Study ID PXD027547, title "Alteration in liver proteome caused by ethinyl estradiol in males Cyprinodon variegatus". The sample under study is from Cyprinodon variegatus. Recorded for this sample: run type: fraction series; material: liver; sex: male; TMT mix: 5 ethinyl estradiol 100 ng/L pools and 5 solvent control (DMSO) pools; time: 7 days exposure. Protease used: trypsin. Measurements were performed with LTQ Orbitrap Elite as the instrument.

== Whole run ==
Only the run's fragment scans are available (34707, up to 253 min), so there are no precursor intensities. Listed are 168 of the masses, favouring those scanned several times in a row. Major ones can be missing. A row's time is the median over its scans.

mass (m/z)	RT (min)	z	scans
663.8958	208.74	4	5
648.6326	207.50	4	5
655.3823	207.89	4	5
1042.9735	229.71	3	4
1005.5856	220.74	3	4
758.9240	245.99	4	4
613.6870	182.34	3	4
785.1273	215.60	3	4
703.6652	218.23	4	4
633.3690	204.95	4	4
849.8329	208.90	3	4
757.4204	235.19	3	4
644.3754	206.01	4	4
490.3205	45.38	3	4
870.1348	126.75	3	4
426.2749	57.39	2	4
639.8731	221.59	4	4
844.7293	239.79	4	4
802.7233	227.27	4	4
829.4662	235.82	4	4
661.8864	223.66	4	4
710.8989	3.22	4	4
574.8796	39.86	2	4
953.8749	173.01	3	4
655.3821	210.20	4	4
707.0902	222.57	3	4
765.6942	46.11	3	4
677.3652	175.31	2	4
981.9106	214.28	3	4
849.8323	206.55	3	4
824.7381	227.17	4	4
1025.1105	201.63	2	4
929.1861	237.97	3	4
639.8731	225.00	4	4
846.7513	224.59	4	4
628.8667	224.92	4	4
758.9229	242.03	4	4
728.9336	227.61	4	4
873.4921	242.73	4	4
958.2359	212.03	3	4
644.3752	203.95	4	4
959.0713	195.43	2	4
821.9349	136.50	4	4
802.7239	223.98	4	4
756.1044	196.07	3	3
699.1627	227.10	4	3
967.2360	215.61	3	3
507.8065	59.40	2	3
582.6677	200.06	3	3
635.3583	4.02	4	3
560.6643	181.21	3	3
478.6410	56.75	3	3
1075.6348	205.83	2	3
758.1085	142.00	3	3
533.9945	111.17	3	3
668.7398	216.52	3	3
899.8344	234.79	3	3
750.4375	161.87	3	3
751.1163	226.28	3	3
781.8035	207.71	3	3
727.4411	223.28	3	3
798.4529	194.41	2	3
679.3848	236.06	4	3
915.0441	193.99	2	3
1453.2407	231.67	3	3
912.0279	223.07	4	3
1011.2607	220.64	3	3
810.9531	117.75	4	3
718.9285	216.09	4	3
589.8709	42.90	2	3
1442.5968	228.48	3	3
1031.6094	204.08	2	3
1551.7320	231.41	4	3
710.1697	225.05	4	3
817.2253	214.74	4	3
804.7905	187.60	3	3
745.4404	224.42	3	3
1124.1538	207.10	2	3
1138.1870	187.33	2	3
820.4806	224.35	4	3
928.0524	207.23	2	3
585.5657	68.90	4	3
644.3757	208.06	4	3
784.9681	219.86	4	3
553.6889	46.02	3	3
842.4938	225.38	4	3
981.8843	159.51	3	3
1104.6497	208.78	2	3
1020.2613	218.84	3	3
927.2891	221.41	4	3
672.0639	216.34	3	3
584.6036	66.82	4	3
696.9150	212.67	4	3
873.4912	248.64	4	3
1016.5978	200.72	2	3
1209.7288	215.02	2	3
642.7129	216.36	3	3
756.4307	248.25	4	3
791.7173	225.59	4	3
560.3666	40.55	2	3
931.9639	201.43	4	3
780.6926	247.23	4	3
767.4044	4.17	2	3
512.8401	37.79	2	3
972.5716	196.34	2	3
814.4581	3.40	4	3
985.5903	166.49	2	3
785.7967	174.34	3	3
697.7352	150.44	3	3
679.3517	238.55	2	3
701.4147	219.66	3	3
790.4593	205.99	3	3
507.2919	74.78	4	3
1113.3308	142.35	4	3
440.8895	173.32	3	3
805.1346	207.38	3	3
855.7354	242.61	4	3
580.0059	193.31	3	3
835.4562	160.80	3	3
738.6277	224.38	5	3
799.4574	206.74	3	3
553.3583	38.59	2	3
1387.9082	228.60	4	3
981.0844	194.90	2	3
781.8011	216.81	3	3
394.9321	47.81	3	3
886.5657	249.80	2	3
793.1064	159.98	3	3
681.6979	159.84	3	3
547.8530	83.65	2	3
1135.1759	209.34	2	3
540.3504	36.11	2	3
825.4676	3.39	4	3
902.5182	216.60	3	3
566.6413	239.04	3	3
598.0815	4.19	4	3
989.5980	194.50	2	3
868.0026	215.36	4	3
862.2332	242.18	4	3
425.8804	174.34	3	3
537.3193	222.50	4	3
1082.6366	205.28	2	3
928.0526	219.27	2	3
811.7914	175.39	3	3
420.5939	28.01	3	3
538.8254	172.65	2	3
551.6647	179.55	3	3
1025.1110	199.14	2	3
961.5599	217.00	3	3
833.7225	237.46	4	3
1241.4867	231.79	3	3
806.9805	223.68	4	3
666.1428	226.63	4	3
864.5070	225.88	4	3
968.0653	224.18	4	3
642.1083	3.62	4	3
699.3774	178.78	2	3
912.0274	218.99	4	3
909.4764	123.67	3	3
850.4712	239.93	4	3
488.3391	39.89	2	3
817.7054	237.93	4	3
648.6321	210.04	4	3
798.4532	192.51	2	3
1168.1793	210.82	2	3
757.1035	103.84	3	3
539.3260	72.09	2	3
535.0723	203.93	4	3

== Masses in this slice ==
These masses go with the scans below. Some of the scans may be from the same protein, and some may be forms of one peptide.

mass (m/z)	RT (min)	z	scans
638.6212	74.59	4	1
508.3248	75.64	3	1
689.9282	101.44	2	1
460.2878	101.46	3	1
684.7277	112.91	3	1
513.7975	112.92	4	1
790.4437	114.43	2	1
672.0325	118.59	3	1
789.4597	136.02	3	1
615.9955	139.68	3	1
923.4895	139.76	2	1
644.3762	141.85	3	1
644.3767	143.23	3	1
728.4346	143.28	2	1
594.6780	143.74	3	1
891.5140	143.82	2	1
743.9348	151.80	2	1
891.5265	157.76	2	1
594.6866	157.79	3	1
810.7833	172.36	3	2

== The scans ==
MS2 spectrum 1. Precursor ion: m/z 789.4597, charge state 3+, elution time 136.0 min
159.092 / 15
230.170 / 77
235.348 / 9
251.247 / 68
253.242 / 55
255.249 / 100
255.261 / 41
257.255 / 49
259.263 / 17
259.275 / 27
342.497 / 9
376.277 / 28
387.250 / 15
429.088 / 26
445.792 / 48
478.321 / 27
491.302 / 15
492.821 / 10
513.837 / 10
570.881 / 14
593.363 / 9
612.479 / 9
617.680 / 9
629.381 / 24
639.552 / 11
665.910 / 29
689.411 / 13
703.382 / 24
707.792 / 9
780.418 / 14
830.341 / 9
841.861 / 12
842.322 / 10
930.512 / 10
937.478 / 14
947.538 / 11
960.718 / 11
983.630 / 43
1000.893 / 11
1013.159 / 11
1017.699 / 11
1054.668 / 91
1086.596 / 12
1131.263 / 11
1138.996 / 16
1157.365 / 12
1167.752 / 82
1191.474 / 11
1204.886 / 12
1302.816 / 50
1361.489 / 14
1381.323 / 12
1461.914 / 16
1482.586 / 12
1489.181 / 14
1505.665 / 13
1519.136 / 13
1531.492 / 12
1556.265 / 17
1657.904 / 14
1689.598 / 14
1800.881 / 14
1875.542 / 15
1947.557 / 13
Proposed peptide: [+229.1629]-GEK[+229.1629]PLALYVFSPDDK[+229.1629]
How sure: firm, 99%
From: Aldehyde dehydrogenase (A0A3Q2E4Q9)
Ion assignments:
b6: 1054.668
b7: 1167.752
intact tag: 230.170
b5: 983.630
b8 2+: 665.910
y1: 376.277
y4: 703.382
b3 2+: 387.250
y2: 491.302
y6: 937.478

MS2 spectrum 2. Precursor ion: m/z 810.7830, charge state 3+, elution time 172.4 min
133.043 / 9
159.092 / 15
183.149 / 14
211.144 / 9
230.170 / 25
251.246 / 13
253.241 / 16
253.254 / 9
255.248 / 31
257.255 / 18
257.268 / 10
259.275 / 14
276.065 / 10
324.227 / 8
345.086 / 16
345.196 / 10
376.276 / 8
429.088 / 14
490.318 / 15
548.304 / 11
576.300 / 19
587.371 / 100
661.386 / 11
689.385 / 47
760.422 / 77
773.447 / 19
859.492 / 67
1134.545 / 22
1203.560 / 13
Proposed peptide: [+229.1629]-SC[+57.0215]VLAVC[+57.0215]DSPLLIWPNK[+229.1629]
How sure: firm, 99%
From: Ufm1-specific protease 2 (A0A3Q2CUA6)
Ion assignments:
y3: 587.371
b5: 760.422
b6: 859.492
b4: 689.385
intact tag: 230.170
b8: 1134.545
b3: 576.300
y4: 773.447
y2: 490.318
immonium W: 159.092
internal-PL-CO: 183.149
b9-H2O: 1203.560
a4: 661.386
a3: 548.304
internal-C[+57.0215]D: 276.065
internal-PL: 211.144
immonium C(cam): 133.043
y1: 376.276
internal-PLL: 324.227

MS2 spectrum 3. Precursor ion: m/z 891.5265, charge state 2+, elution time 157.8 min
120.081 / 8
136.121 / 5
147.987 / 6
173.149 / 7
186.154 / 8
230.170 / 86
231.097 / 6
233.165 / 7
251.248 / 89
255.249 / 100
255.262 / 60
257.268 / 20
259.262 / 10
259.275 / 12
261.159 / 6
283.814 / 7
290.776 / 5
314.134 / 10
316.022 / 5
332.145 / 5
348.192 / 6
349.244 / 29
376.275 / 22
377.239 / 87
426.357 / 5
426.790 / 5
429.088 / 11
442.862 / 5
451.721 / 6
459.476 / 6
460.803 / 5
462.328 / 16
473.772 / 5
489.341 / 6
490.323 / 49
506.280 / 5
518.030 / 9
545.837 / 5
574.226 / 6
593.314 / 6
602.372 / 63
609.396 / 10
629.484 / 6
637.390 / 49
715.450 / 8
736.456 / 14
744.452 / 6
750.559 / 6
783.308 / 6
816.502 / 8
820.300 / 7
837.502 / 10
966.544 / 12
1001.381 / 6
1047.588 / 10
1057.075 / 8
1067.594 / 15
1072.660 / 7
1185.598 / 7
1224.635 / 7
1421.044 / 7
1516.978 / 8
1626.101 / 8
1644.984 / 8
Proposed peptide: [+229.1629]-FIFVTETLPEK[+229.1629]
How sure: firm, 99%
From: Liver carboxylesterase 2-like (A0A3Q2CHP4)
Ion assignments:
b1: 377.239
intact tag: 230.170
y3: 602.372
b2: 490.323
b3: 637.390
a1: 349.244
y1: 376.275
a2: 462.328
b7: 1067.594
b4: 736.456
b6: 966.544
internal-TET-H2O: 314.134
a3: 609.396
b5: 837.502
y5: 816.502
immonium F: 120.081
y4: 715.450
internal-FVT: 348.192
internal-TET: 332.145

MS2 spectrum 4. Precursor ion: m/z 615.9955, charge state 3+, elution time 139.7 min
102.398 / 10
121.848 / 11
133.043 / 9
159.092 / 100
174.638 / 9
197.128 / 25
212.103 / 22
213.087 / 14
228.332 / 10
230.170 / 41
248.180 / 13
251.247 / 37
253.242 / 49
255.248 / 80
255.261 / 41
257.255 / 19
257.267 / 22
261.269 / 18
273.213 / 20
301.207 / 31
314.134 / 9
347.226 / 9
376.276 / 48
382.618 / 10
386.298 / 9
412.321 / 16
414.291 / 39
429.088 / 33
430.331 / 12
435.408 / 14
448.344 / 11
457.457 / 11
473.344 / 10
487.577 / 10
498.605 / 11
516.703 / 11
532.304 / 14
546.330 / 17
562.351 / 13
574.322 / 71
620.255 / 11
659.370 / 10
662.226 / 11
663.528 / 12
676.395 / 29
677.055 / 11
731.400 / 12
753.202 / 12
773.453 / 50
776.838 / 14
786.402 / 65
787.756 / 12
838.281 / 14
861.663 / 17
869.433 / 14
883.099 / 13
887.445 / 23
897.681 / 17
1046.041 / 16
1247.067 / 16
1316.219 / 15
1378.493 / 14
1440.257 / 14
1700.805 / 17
Proposed peptide: [+229.1629]-ALC[+57.0215]PDTWPNWK[+229.1629]
How sure: firm, 99%
From: Unconventional myosin-Ih-like (A0A3Q2GQN8)
Ion assignments:
immonium W: 159.092
b3: 574.322
b5: 786.402
y4: 773.453
y1: 376.276
intact tag: 230.170
b2: 414.291
b1: 301.207
y3: 676.395
b6: 887.445
a1: 273.213
a3: 546.330
b6-H2O: 869.433
y2: 562.351
y3-NH3: 659.370
a2: 386.298
immonium C(cam): 133.043
internal-PDT: 314.134

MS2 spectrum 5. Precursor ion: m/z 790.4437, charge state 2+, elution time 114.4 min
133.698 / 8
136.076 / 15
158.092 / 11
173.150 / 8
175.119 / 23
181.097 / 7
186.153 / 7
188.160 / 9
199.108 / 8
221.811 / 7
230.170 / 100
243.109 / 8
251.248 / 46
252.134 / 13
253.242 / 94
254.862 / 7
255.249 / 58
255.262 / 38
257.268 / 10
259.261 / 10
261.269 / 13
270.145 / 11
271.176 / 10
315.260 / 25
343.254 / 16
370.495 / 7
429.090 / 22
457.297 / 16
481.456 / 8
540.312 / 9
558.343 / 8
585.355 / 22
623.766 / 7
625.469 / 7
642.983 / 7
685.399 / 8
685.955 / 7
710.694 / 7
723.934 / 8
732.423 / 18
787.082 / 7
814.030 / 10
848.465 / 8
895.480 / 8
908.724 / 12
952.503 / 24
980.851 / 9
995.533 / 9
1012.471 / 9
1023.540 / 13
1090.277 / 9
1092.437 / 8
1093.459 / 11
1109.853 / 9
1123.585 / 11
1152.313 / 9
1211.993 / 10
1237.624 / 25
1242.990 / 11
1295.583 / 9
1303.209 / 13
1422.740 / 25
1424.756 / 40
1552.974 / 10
Proposed peptide: [+229.1629]-INQFYGAPTAIR
How sure: firm, 99%
From: Acetyl-coenzyme A synthetase (A0A3Q2DJ79)
Ion assignments:
intact tag: 230.170
a1: 315.260
y11: 1237.624
b6: 952.503
y1: 175.119
b3: 585.355
b4: 732.423
b2: 457.297
b1: 343.254
immonium Y: 136.076
b7: 1023.540
internal-APT-H2O: 252.134
y10: 1123.585
y1-NH3: 158.092
internal-APT: 270.145
y2-NH3: 271.176
y5-NH3: 540.312
y9: 995.533
y7: 685.399
b5: 895.480
y8: 848.465

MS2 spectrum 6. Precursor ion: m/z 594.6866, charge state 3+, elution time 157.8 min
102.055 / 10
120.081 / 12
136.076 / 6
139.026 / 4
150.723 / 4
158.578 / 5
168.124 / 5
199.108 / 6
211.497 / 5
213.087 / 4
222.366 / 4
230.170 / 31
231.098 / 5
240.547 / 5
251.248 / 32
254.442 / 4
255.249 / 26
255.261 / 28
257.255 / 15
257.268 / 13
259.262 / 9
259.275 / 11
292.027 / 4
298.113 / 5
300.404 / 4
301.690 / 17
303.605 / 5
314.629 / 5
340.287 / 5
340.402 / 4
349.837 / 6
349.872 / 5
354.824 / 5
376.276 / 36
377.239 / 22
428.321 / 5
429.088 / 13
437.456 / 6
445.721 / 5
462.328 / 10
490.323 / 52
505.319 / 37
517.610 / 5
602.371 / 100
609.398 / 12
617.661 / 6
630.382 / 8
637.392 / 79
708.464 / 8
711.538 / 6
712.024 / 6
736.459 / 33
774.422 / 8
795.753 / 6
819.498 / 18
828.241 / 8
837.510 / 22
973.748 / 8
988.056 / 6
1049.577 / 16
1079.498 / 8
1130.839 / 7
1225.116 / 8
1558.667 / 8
Same neutral mass as scan 3, in a different charge state and at about the same time. Shared peaks include that scan's b1, b2, b3, b4, b5, y1 and y3.
Proposed peptide: [+229.1629]-FIFVTETLPEK[+229.1629]
How sure: firm, 99%
From: Liver carboxylesterase 2-like (A0A3Q2CHP4)
Ion assignments:
y3: 602.371
b3: 637.392
b2: 490.323
y2: 505.319
y1: 376.276
b4: 736.459
intact tag: 230.170
b1: 377.239
b5: 837.510
b5-H2O: 819.498
y3 2+: 301.690
a3: 609.398
immonium F: 120.081
a2: 462.328
immonium E: 102.055
a4: 708.464
internal-TE: 231.098
internal-TE-H2O: 213.087

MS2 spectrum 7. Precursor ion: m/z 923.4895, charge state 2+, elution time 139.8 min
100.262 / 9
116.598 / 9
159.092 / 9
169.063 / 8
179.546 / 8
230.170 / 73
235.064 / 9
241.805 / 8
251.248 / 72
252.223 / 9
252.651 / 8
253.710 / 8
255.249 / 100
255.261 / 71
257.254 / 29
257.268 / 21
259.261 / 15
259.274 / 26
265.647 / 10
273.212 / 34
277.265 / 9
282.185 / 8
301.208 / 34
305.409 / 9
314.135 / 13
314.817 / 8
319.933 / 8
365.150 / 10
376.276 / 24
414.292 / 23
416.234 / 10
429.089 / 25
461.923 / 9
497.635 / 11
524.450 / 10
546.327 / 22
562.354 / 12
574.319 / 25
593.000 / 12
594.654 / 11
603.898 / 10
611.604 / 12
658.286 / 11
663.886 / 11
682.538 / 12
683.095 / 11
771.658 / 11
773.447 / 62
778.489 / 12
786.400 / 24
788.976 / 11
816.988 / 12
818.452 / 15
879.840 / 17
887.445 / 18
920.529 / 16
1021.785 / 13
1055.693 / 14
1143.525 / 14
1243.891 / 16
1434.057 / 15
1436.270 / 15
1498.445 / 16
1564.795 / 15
The same neutral mass as scan 4, in a different charge state and at about the same time. Recurring here: that scan's b1, b2, b3, b5, b6, y1, y2 and y4.
Proposed peptide: [+229.1629]-ALC[+57.0215]PDTWPNWK[+229.1629]
How sure: firm, 99%
From: Unconventional myosin-Ih-like (A0A3Q2GQN8)
Ion assignments:
intact tag: 230.170
y4: 773.447
b1: 301.208
a1: 273.212
b3: 574.319
y1: 376.276
b5: 786.400
b2: 414.292
a3: 546.327
b6: 887.445
internal-PDT: 314.135
y2: 562.354
immonium W: 159.092

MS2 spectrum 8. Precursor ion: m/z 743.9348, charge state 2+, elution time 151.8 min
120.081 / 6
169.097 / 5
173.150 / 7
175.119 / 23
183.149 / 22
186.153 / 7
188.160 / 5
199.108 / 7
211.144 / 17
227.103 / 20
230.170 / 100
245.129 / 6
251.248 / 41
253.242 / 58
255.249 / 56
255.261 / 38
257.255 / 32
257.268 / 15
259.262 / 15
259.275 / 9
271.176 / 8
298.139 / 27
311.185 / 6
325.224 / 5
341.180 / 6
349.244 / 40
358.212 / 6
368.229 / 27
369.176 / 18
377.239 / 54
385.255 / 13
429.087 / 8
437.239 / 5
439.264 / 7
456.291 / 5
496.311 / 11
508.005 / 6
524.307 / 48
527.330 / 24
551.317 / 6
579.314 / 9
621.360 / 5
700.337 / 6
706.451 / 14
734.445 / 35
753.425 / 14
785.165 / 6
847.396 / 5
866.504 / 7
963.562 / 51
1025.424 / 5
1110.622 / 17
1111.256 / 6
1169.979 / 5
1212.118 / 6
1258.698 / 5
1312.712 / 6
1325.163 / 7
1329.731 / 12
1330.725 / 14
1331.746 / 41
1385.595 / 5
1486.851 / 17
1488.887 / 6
Proposed peptide: [+229.1629]-FFPLPEAAPIR
How sure: firm, 99%
From: Liver carboxylesterase 2-like (A0A3Q2CHP4)
Ion assignments:
intact tag: 230.170
b1: 377.239
y9: 963.562
b2: 524.307
a1: 349.244
b4: 734.445
y3-NH3: 368.229
internal-PEA: 298.139
y5: 527.330
y1: 175.119
internal-PEAA: 369.176
y10: 1110.622
a4: 706.451
y7: 753.425
y3: 385.255
a2: 496.311
internal-PLPEAA: 579.314
y2-NH3: 271.176
y8: 866.504
y4-NH3: 439.264
immonium F: 120.081
internal-FPL: 358.212
y4: 456.291
internal-PLPE: 437.239
b3: 621.360

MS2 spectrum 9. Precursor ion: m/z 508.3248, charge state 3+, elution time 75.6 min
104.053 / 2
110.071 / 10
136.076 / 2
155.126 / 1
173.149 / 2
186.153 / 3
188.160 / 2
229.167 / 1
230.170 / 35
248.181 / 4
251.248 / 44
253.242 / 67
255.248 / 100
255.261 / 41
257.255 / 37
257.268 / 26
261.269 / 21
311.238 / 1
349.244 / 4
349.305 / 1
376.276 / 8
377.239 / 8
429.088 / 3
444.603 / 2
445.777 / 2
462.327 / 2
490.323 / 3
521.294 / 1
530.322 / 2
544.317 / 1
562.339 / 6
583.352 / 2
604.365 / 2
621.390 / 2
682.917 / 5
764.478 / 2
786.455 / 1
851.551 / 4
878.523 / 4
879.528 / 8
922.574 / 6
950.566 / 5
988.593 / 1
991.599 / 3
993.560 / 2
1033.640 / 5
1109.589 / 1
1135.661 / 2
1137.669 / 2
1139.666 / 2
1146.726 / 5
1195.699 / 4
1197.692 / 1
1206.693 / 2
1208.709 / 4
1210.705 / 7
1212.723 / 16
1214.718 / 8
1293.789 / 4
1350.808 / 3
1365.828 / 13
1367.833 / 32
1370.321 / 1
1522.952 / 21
Proposed peptide: [+229.1629]-FINK[+229.1629]GEK[+229.1629]
How sure: good, 90%
From: Aldehyde dehydrogenase (A0A3Q2E4Q9)
Ion assignments:
intact tag: 230.170
precursor: 1522.952
b1: 377.239
y1: 376.276
y3: 562.339
y5: 1033.640
y6: 1146.726
a1: 349.244
b2: 490.323
b3: 604.365
a2: 462.327

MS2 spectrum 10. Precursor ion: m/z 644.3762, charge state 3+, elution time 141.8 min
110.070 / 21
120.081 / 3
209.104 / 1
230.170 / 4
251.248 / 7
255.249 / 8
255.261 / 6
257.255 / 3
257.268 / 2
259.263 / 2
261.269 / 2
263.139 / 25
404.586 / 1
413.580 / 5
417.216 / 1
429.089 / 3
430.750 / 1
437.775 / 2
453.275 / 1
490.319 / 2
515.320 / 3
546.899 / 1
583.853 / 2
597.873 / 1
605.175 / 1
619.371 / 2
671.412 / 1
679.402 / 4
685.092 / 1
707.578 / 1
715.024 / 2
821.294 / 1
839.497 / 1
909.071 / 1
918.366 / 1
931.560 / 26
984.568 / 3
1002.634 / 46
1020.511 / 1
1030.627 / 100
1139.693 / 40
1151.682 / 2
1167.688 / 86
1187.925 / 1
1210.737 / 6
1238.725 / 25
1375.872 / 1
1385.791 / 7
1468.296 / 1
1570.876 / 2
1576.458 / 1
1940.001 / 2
Proposed peptide: [+229.1629]-GK[+229.1629]ETGVHAFLGIPF
How sure: firm, 99%
From: Liver carboxylesterase 2-like (A0A3Q2CHP4)
Ion assignments:
b6: 1030.627
b7: 1167.688
a6: 1002.634
a7: 1139.693
b5: 931.560
y2: 263.139
b8: 1238.725
immonium H: 110.070
b9: 1385.791
a8: 1210.737
intact tag: 230.170
immonium F: 120.081
b4 2+: 437.775
internal-HA: 209.104

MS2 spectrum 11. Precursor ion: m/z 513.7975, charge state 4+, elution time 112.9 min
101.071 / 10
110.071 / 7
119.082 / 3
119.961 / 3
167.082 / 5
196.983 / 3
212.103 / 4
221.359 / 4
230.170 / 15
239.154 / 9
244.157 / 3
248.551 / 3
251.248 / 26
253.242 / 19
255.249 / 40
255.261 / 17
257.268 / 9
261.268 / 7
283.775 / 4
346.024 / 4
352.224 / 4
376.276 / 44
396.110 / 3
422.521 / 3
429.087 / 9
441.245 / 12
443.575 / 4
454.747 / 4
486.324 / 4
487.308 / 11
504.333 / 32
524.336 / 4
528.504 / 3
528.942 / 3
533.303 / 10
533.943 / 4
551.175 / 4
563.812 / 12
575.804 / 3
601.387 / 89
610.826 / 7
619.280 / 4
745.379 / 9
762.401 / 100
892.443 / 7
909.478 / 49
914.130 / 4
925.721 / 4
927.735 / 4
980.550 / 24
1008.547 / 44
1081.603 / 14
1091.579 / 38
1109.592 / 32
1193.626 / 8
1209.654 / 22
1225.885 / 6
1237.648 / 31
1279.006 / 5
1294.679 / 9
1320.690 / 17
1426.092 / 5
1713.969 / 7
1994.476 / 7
Proposed peptide: [+229.1629]-NRFDFVTQTLPQK[+229.1629]
How sure: firm, 99%
From: Liver carboxylesterase 2-like (A0A3Q2CHP4)
Ion assignments:
b4: 762.401
y3: 601.387
b5: 909.478
y1: 376.276
b6: 1008.547
b7-H2O: 1091.579
y2: 504.333
b7: 1109.592
b8: 1237.648
a6: 980.550
a8: 1209.654
b9-H2O: 1320.690
intact tag: 230.170
a7: 1081.603
y2-NH3: 487.308
immonium Q: 101.071
b4-NH3: 745.379
b5-NH3: 892.443
y2-H2O: 486.324
y2-NH3 2+: 244.157

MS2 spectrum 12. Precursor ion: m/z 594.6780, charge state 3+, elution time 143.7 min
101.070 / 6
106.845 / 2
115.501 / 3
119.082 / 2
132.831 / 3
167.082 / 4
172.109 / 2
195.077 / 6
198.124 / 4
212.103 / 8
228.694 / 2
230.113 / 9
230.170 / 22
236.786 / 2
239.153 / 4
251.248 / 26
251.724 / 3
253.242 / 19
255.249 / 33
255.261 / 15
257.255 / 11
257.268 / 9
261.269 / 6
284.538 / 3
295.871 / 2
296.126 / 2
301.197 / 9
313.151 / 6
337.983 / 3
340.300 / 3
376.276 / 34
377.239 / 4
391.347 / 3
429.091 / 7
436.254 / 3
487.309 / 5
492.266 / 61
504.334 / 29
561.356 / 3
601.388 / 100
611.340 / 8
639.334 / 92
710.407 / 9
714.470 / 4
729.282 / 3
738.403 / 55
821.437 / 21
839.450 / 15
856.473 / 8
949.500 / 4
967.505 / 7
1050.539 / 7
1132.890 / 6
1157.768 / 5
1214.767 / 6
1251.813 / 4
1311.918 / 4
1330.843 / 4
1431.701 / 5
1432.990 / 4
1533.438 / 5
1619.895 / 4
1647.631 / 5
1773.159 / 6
Compared with scan 11, this peptide measures about 270.15 Da lighter. Recurring here: scan 11's y1, y2 and y3. Moved by the same mass: that scan's b5 to 639.334 (b3 here), b6 to 738.403 (b4 here), b7 to 839.450 (b5 here), b8 to 967.505 (b6 here).
Proposed peptide: [+229.1629]-FDFVTQTLPQK[+229.1629]
How sure: firm, 99%
From: Liver carboxylesterase 2-like (A0A3Q2CHP4)
Ion assignments:
y3: 601.388
b3: 639.334
b2: 492.266
b4: 738.403
y1: 376.276
y2: 504.334
intact tag: 230.170
b5-H2O: 821.437
b5: 839.450
internal-TQ: 230.113
a4: 710.407
y3 2+: 301.197
a3: 611.340
internal-TQ-H2O: 212.103
b6: 967.505
b7-H2O: 1050.539
immonium Q: 101.070
y2-NH3: 487.309
b1: 377.239
y4: 714.470
b6-H2O: 949.500

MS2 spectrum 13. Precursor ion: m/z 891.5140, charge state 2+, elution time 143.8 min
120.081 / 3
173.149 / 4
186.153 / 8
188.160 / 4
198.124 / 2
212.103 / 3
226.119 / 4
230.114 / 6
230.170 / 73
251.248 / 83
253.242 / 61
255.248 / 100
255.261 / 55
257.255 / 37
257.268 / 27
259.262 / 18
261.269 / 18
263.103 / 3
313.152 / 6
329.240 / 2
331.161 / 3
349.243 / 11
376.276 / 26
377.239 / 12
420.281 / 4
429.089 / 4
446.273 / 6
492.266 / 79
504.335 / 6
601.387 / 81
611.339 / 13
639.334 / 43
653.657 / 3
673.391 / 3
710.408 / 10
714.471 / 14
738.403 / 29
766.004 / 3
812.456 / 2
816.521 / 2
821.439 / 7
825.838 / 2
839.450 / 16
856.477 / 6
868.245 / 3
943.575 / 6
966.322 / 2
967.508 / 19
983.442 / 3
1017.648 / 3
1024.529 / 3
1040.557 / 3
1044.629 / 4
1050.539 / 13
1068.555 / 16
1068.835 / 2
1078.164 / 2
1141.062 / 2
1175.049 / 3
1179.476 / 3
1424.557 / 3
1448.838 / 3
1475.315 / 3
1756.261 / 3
Same neutral mass as scan 12, in a different charge state and at about the same time. Shared peaks include that scan's b3, b4, b5, b6, y1, y2, y3 and y4.
Proposed peptide: [+229.1629]-FDFVTQTLPQK[+229.1629]
How sure: firm, 99%
From: Liver carboxylesterase 2-like (A0A3Q2CHP4)
Ion assignments:
y3: 601.387
b2: 492.266
intact tag: 230.170
b3: 639.334
b4: 738.403
y1: 376.276
b6: 967.508
b7: 1068.555
b5: 839.450
y4: 714.471
b7-H2O: 1050.539
a3: 611.339
b1: 377.239
a1: 349.243
a4: 710.408
b5-H2O: 821.439
y2: 504.335
internal-TQT-H2O: 313.152
y6: 943.575
y7: 1044.629
internal-TQT: 331.161
immonium F: 120.081
a7: 1040.557

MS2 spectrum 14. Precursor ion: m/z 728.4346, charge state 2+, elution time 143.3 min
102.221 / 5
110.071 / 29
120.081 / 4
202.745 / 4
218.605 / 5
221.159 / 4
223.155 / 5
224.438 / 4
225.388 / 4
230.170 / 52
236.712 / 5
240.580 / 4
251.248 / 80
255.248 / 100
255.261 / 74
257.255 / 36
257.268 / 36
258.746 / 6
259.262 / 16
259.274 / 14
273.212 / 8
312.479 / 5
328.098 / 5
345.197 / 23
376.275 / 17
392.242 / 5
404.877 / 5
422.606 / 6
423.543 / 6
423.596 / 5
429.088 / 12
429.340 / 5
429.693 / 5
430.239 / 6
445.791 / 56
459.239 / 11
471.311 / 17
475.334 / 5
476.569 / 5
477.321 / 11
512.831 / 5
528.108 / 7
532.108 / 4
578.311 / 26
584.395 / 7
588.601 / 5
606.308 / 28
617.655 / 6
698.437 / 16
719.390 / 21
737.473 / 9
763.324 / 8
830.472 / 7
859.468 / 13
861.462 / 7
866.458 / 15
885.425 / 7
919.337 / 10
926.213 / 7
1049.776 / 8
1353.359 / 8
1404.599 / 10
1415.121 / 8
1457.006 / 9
Proposed peptide: [+229.1629]-DNFLFLTK[+229.1629]
How sure: firm, 99%
From: a variant or close relative of Liver carboxylesterase 2-like (A0A3Q2CHP4)
Ion assignments:
intact tag: 230.170
b3: 606.308
a3: 578.311
b1: 345.197
b4: 719.390
y1: 376.275
b5: 866.458
b2: 459.239
y2: 477.321
y4: 737.473
immonium F: 120.081

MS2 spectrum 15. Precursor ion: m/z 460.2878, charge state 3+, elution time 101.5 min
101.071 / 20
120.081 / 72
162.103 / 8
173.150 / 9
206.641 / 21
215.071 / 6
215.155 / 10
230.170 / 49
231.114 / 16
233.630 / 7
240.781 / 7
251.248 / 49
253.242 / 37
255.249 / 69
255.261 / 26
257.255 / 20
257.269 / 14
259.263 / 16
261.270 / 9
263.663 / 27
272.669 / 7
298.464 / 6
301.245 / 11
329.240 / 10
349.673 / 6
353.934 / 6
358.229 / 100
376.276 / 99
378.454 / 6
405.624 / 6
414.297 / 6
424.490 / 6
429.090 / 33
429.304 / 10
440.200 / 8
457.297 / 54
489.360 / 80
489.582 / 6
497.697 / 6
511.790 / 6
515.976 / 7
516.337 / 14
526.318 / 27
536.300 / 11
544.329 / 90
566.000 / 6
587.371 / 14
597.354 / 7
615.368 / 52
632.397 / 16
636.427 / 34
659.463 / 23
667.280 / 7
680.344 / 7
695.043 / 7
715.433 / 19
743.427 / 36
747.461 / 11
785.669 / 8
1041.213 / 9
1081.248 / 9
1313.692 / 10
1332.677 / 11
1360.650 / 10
Proposed peptide: [+229.1629]-QVSAQFLK[+229.1629]
How sure: firm, 99%
From: Liver carboxylesterase 2-like (A0A3Q2CHP4)
Ion assignments:
b1: 358.229
y1: 376.276
b3: 544.329
y2: 489.360
immonium F: 120.081
b2: 457.297
b4: 615.368
intact tag: 230.170
b5: 743.427
y3: 636.427
b3-H2O: 526.318
immonium Q: 101.071
a5: 715.433
a4: 587.371
a3: 516.337
y4-NH3: 747.461
a2: 429.304
b4-H2O: 597.354

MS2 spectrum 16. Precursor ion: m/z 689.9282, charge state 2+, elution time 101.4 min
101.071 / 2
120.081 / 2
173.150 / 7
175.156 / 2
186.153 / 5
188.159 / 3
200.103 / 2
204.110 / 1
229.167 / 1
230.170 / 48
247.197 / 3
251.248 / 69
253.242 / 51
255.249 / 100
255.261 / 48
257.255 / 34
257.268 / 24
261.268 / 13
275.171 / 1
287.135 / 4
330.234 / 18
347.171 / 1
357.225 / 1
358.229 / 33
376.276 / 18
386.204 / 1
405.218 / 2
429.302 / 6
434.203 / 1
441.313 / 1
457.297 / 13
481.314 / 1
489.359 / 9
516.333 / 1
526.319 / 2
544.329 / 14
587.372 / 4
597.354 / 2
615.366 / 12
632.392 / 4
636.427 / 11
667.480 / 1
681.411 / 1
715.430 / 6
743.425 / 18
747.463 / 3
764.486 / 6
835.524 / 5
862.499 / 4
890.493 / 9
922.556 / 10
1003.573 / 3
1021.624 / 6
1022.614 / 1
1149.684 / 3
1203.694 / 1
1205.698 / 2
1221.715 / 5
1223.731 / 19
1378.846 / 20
Same neutral mass as scan 15, in a different charge state and at about the same time. Shared peaks include scan 15's b1, b2, b3, b4, b5, y1, y2 and y3.
Proposed peptide: [+229.1629]-QVSAQFLK[+229.1629]
How sure: firm, 99%
From: Liver carboxylesterase 2-like (A0A3Q2CHP4)
Ion assignments:
intact tag: 230.170
b1: 358.229
precursor: 1378.846
y1: 376.276
b5: 743.425
a1: 330.234
b3: 544.329
b2: 457.297
b4: 615.366
y3: 636.427
y6: 922.556
b6: 890.493
y2: 489.359
y4: 764.486
a5: 715.430
y7: 1021.624
a2: 429.302
y5: 835.524
a4: 587.372
a6: 862.499
internal-SAQ: 287.135
b7: 1003.573
y4-NH3: 747.463
b3-H2O: 526.319
b4-H2O: 597.354
immonium F: 120.081
immonium Q: 101.071
precursor-NH3 2+: 681.411
a3: 516.333
internal-VSAQ: 386.204
internal-AQF: 347.171
internal-SAQF: 434.203

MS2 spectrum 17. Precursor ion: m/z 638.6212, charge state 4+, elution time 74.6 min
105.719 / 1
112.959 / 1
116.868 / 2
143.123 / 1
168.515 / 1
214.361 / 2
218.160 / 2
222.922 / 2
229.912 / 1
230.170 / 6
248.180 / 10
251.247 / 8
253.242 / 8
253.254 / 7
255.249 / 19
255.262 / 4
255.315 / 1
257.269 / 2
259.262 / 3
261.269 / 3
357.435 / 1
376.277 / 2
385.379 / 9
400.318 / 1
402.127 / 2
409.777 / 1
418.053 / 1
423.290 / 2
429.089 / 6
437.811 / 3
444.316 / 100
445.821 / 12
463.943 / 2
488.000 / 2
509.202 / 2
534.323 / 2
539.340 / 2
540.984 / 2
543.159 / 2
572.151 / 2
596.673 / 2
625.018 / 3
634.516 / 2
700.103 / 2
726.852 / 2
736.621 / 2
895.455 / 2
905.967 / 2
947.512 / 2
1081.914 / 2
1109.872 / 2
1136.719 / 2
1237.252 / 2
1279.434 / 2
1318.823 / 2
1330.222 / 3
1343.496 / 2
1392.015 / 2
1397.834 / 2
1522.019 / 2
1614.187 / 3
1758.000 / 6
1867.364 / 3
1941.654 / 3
Proposed peptide: no reliable match

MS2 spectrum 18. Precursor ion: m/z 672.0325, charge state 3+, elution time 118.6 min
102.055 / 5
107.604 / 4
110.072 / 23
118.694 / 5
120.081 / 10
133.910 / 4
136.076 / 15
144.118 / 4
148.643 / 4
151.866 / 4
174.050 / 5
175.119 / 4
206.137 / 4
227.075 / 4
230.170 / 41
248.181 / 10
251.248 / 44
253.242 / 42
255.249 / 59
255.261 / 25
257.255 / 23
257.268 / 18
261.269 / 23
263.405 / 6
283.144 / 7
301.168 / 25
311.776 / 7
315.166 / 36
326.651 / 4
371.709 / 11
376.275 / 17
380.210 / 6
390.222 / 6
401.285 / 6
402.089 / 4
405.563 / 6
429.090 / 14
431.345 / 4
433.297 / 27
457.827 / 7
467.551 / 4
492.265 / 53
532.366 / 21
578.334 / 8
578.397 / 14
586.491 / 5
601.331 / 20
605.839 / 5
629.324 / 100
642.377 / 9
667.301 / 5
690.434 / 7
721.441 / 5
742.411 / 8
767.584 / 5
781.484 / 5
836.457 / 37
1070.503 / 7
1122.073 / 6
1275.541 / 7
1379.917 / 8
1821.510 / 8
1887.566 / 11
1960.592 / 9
Proposed peptide: [+229.1629]-FDHIFYTGNGTVGK[+229.1629]
How sure: firm, 99%
From: Aldehyde dehydrogenase (A0A3Q2E4Q9)
Ion assignments:
b3: 629.324
b2: 492.265
intact tag: 230.170
b3 2+: 315.166
y2: 433.297
immonium H: 110.072
y3: 532.366
a3: 601.331
y1: 376.275
immonium Y: 136.076
b4 2+: 371.709
immonium F: 120.081
b4: 742.411
y5: 690.434

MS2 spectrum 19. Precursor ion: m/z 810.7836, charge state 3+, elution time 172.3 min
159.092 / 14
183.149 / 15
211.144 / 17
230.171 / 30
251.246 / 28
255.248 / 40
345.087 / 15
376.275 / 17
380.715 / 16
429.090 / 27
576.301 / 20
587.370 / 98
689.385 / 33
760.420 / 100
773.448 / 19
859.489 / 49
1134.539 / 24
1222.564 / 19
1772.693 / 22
The same precursor as scan 2 and at about the same time. The peaks in common include scan 2's b3, b4, b5, b6, b8, y1, y3 and y4.
Proposed peptide: [+229.1629]-SC[+57.0215]VLAVC[+57.0215]DSPLLIWPNK[+229.1629]
How sure: firm, 99%
From: Ufm1-specific protease 2 (A0A3Q2CUA6)
Ion assignments:
b5: 760.420
y3: 587.370
b6: 859.489
b4: 689.385
intact tag: 230.171
b8: 1134.539
b3: 576.301
y4: 773.448
y1: 376.275
internal-PL: 211.144
internal-PL-CO: 183.149
immonium W: 159.092

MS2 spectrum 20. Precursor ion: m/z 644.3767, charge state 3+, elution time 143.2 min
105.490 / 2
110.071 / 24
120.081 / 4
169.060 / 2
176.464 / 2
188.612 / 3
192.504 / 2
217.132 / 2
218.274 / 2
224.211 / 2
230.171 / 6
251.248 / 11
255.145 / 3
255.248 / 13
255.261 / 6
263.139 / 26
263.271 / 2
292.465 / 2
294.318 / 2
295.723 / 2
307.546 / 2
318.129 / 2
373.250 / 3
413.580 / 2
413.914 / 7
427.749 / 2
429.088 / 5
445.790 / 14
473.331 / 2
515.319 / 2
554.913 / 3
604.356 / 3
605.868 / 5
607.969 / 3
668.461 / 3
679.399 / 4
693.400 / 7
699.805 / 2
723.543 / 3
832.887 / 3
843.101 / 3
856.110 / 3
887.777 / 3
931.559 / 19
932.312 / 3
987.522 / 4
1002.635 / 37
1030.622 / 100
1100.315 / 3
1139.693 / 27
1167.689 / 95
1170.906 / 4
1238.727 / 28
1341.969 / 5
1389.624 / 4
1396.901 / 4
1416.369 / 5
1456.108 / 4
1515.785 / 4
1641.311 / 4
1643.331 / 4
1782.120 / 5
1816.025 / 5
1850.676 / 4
Proposed peptide: no confident match

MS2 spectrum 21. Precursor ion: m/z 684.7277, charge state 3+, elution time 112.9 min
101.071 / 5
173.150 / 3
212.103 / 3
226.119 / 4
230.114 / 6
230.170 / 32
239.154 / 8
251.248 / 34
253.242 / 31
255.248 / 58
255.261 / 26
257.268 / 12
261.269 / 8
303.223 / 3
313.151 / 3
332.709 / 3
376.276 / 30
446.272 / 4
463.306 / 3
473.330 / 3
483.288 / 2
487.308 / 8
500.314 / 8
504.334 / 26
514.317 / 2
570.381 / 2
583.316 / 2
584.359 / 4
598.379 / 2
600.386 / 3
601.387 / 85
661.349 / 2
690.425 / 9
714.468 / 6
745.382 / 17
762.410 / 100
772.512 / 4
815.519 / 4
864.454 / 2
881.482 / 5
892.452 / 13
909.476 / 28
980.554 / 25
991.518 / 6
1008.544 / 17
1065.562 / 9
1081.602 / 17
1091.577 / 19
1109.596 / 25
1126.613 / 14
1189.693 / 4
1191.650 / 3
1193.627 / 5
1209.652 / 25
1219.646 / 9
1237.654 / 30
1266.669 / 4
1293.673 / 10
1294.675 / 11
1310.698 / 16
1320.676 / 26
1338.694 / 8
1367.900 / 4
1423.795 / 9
Same neutral mass as scan 11, at another charge and at about the same time. Shared peaks include that scan's b4, b5, b6, b7, b8, y1, y2 and y3.
Proposed peptide: [+229.1629]-NRFDFVTQTLPQK[+229.1629]
How sure: firm, 99%
From: Liver carboxylesterase 2-like (A0A3Q2CHP4)
Ion assignments:
b4: 762.410
y3: 601.387
intact tag: 230.170
y1: 376.276
b8: 1237.654
b5: 909.476
y2: 504.334
a6: 980.554
a8: 1209.652
b7: 1109.596
b7-H2O: 1091.577
b6: 1008.544
b4-NH3: 745.382
a7: 1081.602
a9: 1310.698
b5-NH3: 892.452
b8-H2O: 1219.646
b9: 1338.694
b2: 500.314
y2-NH3: 487.308
b6-NH3: 991.518
y4: 714.468
internal-TQ: 230.114
immonium Q: 101.071
a5: 881.482
y3-NH3: 584.359
internal-PQ: 226.119
y5: 815.519
internal-TQ-H2O: 212.103
b2-NH3: 483.288

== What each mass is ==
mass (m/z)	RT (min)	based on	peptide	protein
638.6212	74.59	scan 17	unlabelled	-
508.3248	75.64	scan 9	[+229.1629]-FINK[+229.1629]GEK[+229.1629]	Aldehyde dehydrogenase (A0A3Q2E4Q9)
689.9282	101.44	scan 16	[+229.1629]-QVSAQFLK[+229.1629]	Liver carboxylesterase 2-like (A0A3Q2CHP4)
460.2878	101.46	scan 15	[+229.1629]-QVSAQFLK[+229.1629]	Liver carboxylesterase 2-like (A0A3Q2CHP4)
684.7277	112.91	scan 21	[+229.1629]-NRFDFVTQTLPQK[+229.1629]	Liver carboxylesterase 2-like (A0A3Q2CHP4)
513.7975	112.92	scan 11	[+229.1629]-NRFDFVTQTLPQK[+229.1629]	Liver carboxylesterase 2-like (A0A3Q2CHP4)
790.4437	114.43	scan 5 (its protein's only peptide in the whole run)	[+229.1629]-INQFYGAPTAIR	Acetyl-coenzyme A synthetase (A0A3Q2DJ79) (rests on one peptide)
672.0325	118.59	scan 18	[+229.1629]-FDHIFYTGNGTVGK[+229.1629]	Aldehyde dehydrogenase (A0A3Q2E4Q9)
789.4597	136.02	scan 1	[+229.1629]-GEK[+229.1629]PLALYVFSPDDK[+229.1629]	Aldehyde dehydrogenase (A0A3Q2E4Q9)
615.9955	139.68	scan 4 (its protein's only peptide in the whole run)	[+229.1629]-ALC[+57.0215]PDTWPNWK[+229.1629]	Unconventional myosin-Ih-like (A0A3Q2GQN8) (rests on one peptide)
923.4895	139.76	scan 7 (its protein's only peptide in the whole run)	[+229.1629]-ALC[+57.0215]PDTWPNWK[+229.1629]	Unconventional myosin-Ih-like (A0A3Q2GQN8) (rests on one peptide)
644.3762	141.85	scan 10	[+229.1629]-GK[+229.1629]ETGVHAFLGIPF	Liver carboxylesterase 2-like (A0A3Q2CHP4)
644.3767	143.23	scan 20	unlabelled	-
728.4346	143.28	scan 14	[+229.1629]-DNFLFLTK[+229.1629]	a variant or close relative of Liver carboxylesterase 2-like (A0A3Q2CHP4)
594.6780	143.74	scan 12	[+229.1629]-FDFVTQTLPQK[+229.1629]	Liver carboxylesterase 2-like (A0A3Q2CHP4)
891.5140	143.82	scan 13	[+229.1629]-FDFVTQTLPQK[+229.1629]	Liver carboxylesterase 2-like (A0A3Q2CHP4)
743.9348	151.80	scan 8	[+229.1629]-FFPLPEAAPIR	Liver carboxylesterase 2-like (A0A3Q2CHP4)
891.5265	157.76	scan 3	[+229.1629]-FIFVTETLPEK[+229.1629]	Liver carboxylesterase 2-like (A0A3Q2CHP4)
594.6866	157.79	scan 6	[+229.1629]-FIFVTETLPEK[+229.1629]	Liver carboxylesterase 2-like (A0A3Q2CHP4)
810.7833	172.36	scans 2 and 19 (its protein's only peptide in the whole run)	[+229.1629]-SC[+57.0215]VLAVC[+57.0215]DSPLLIWPNK[+229.1629]	Ufm1-specific protease 2 (A0A3Q2CUA6) (rests on one peptide)

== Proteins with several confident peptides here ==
- Scans 1, 9 and 18: 3 peptides of Aldehyde dehydrogenase (A0A3Q2E4Q9). These scans cover residues 181-194 and 357-375 of its 515 residues.
- Scans 3, 6, 8, 10, 11, 12, 13, 14, 15, 16 and 21: 7 peptides of Liver carboxylesterase 2-like (A0A3Q2CHP4) or of its close relatives.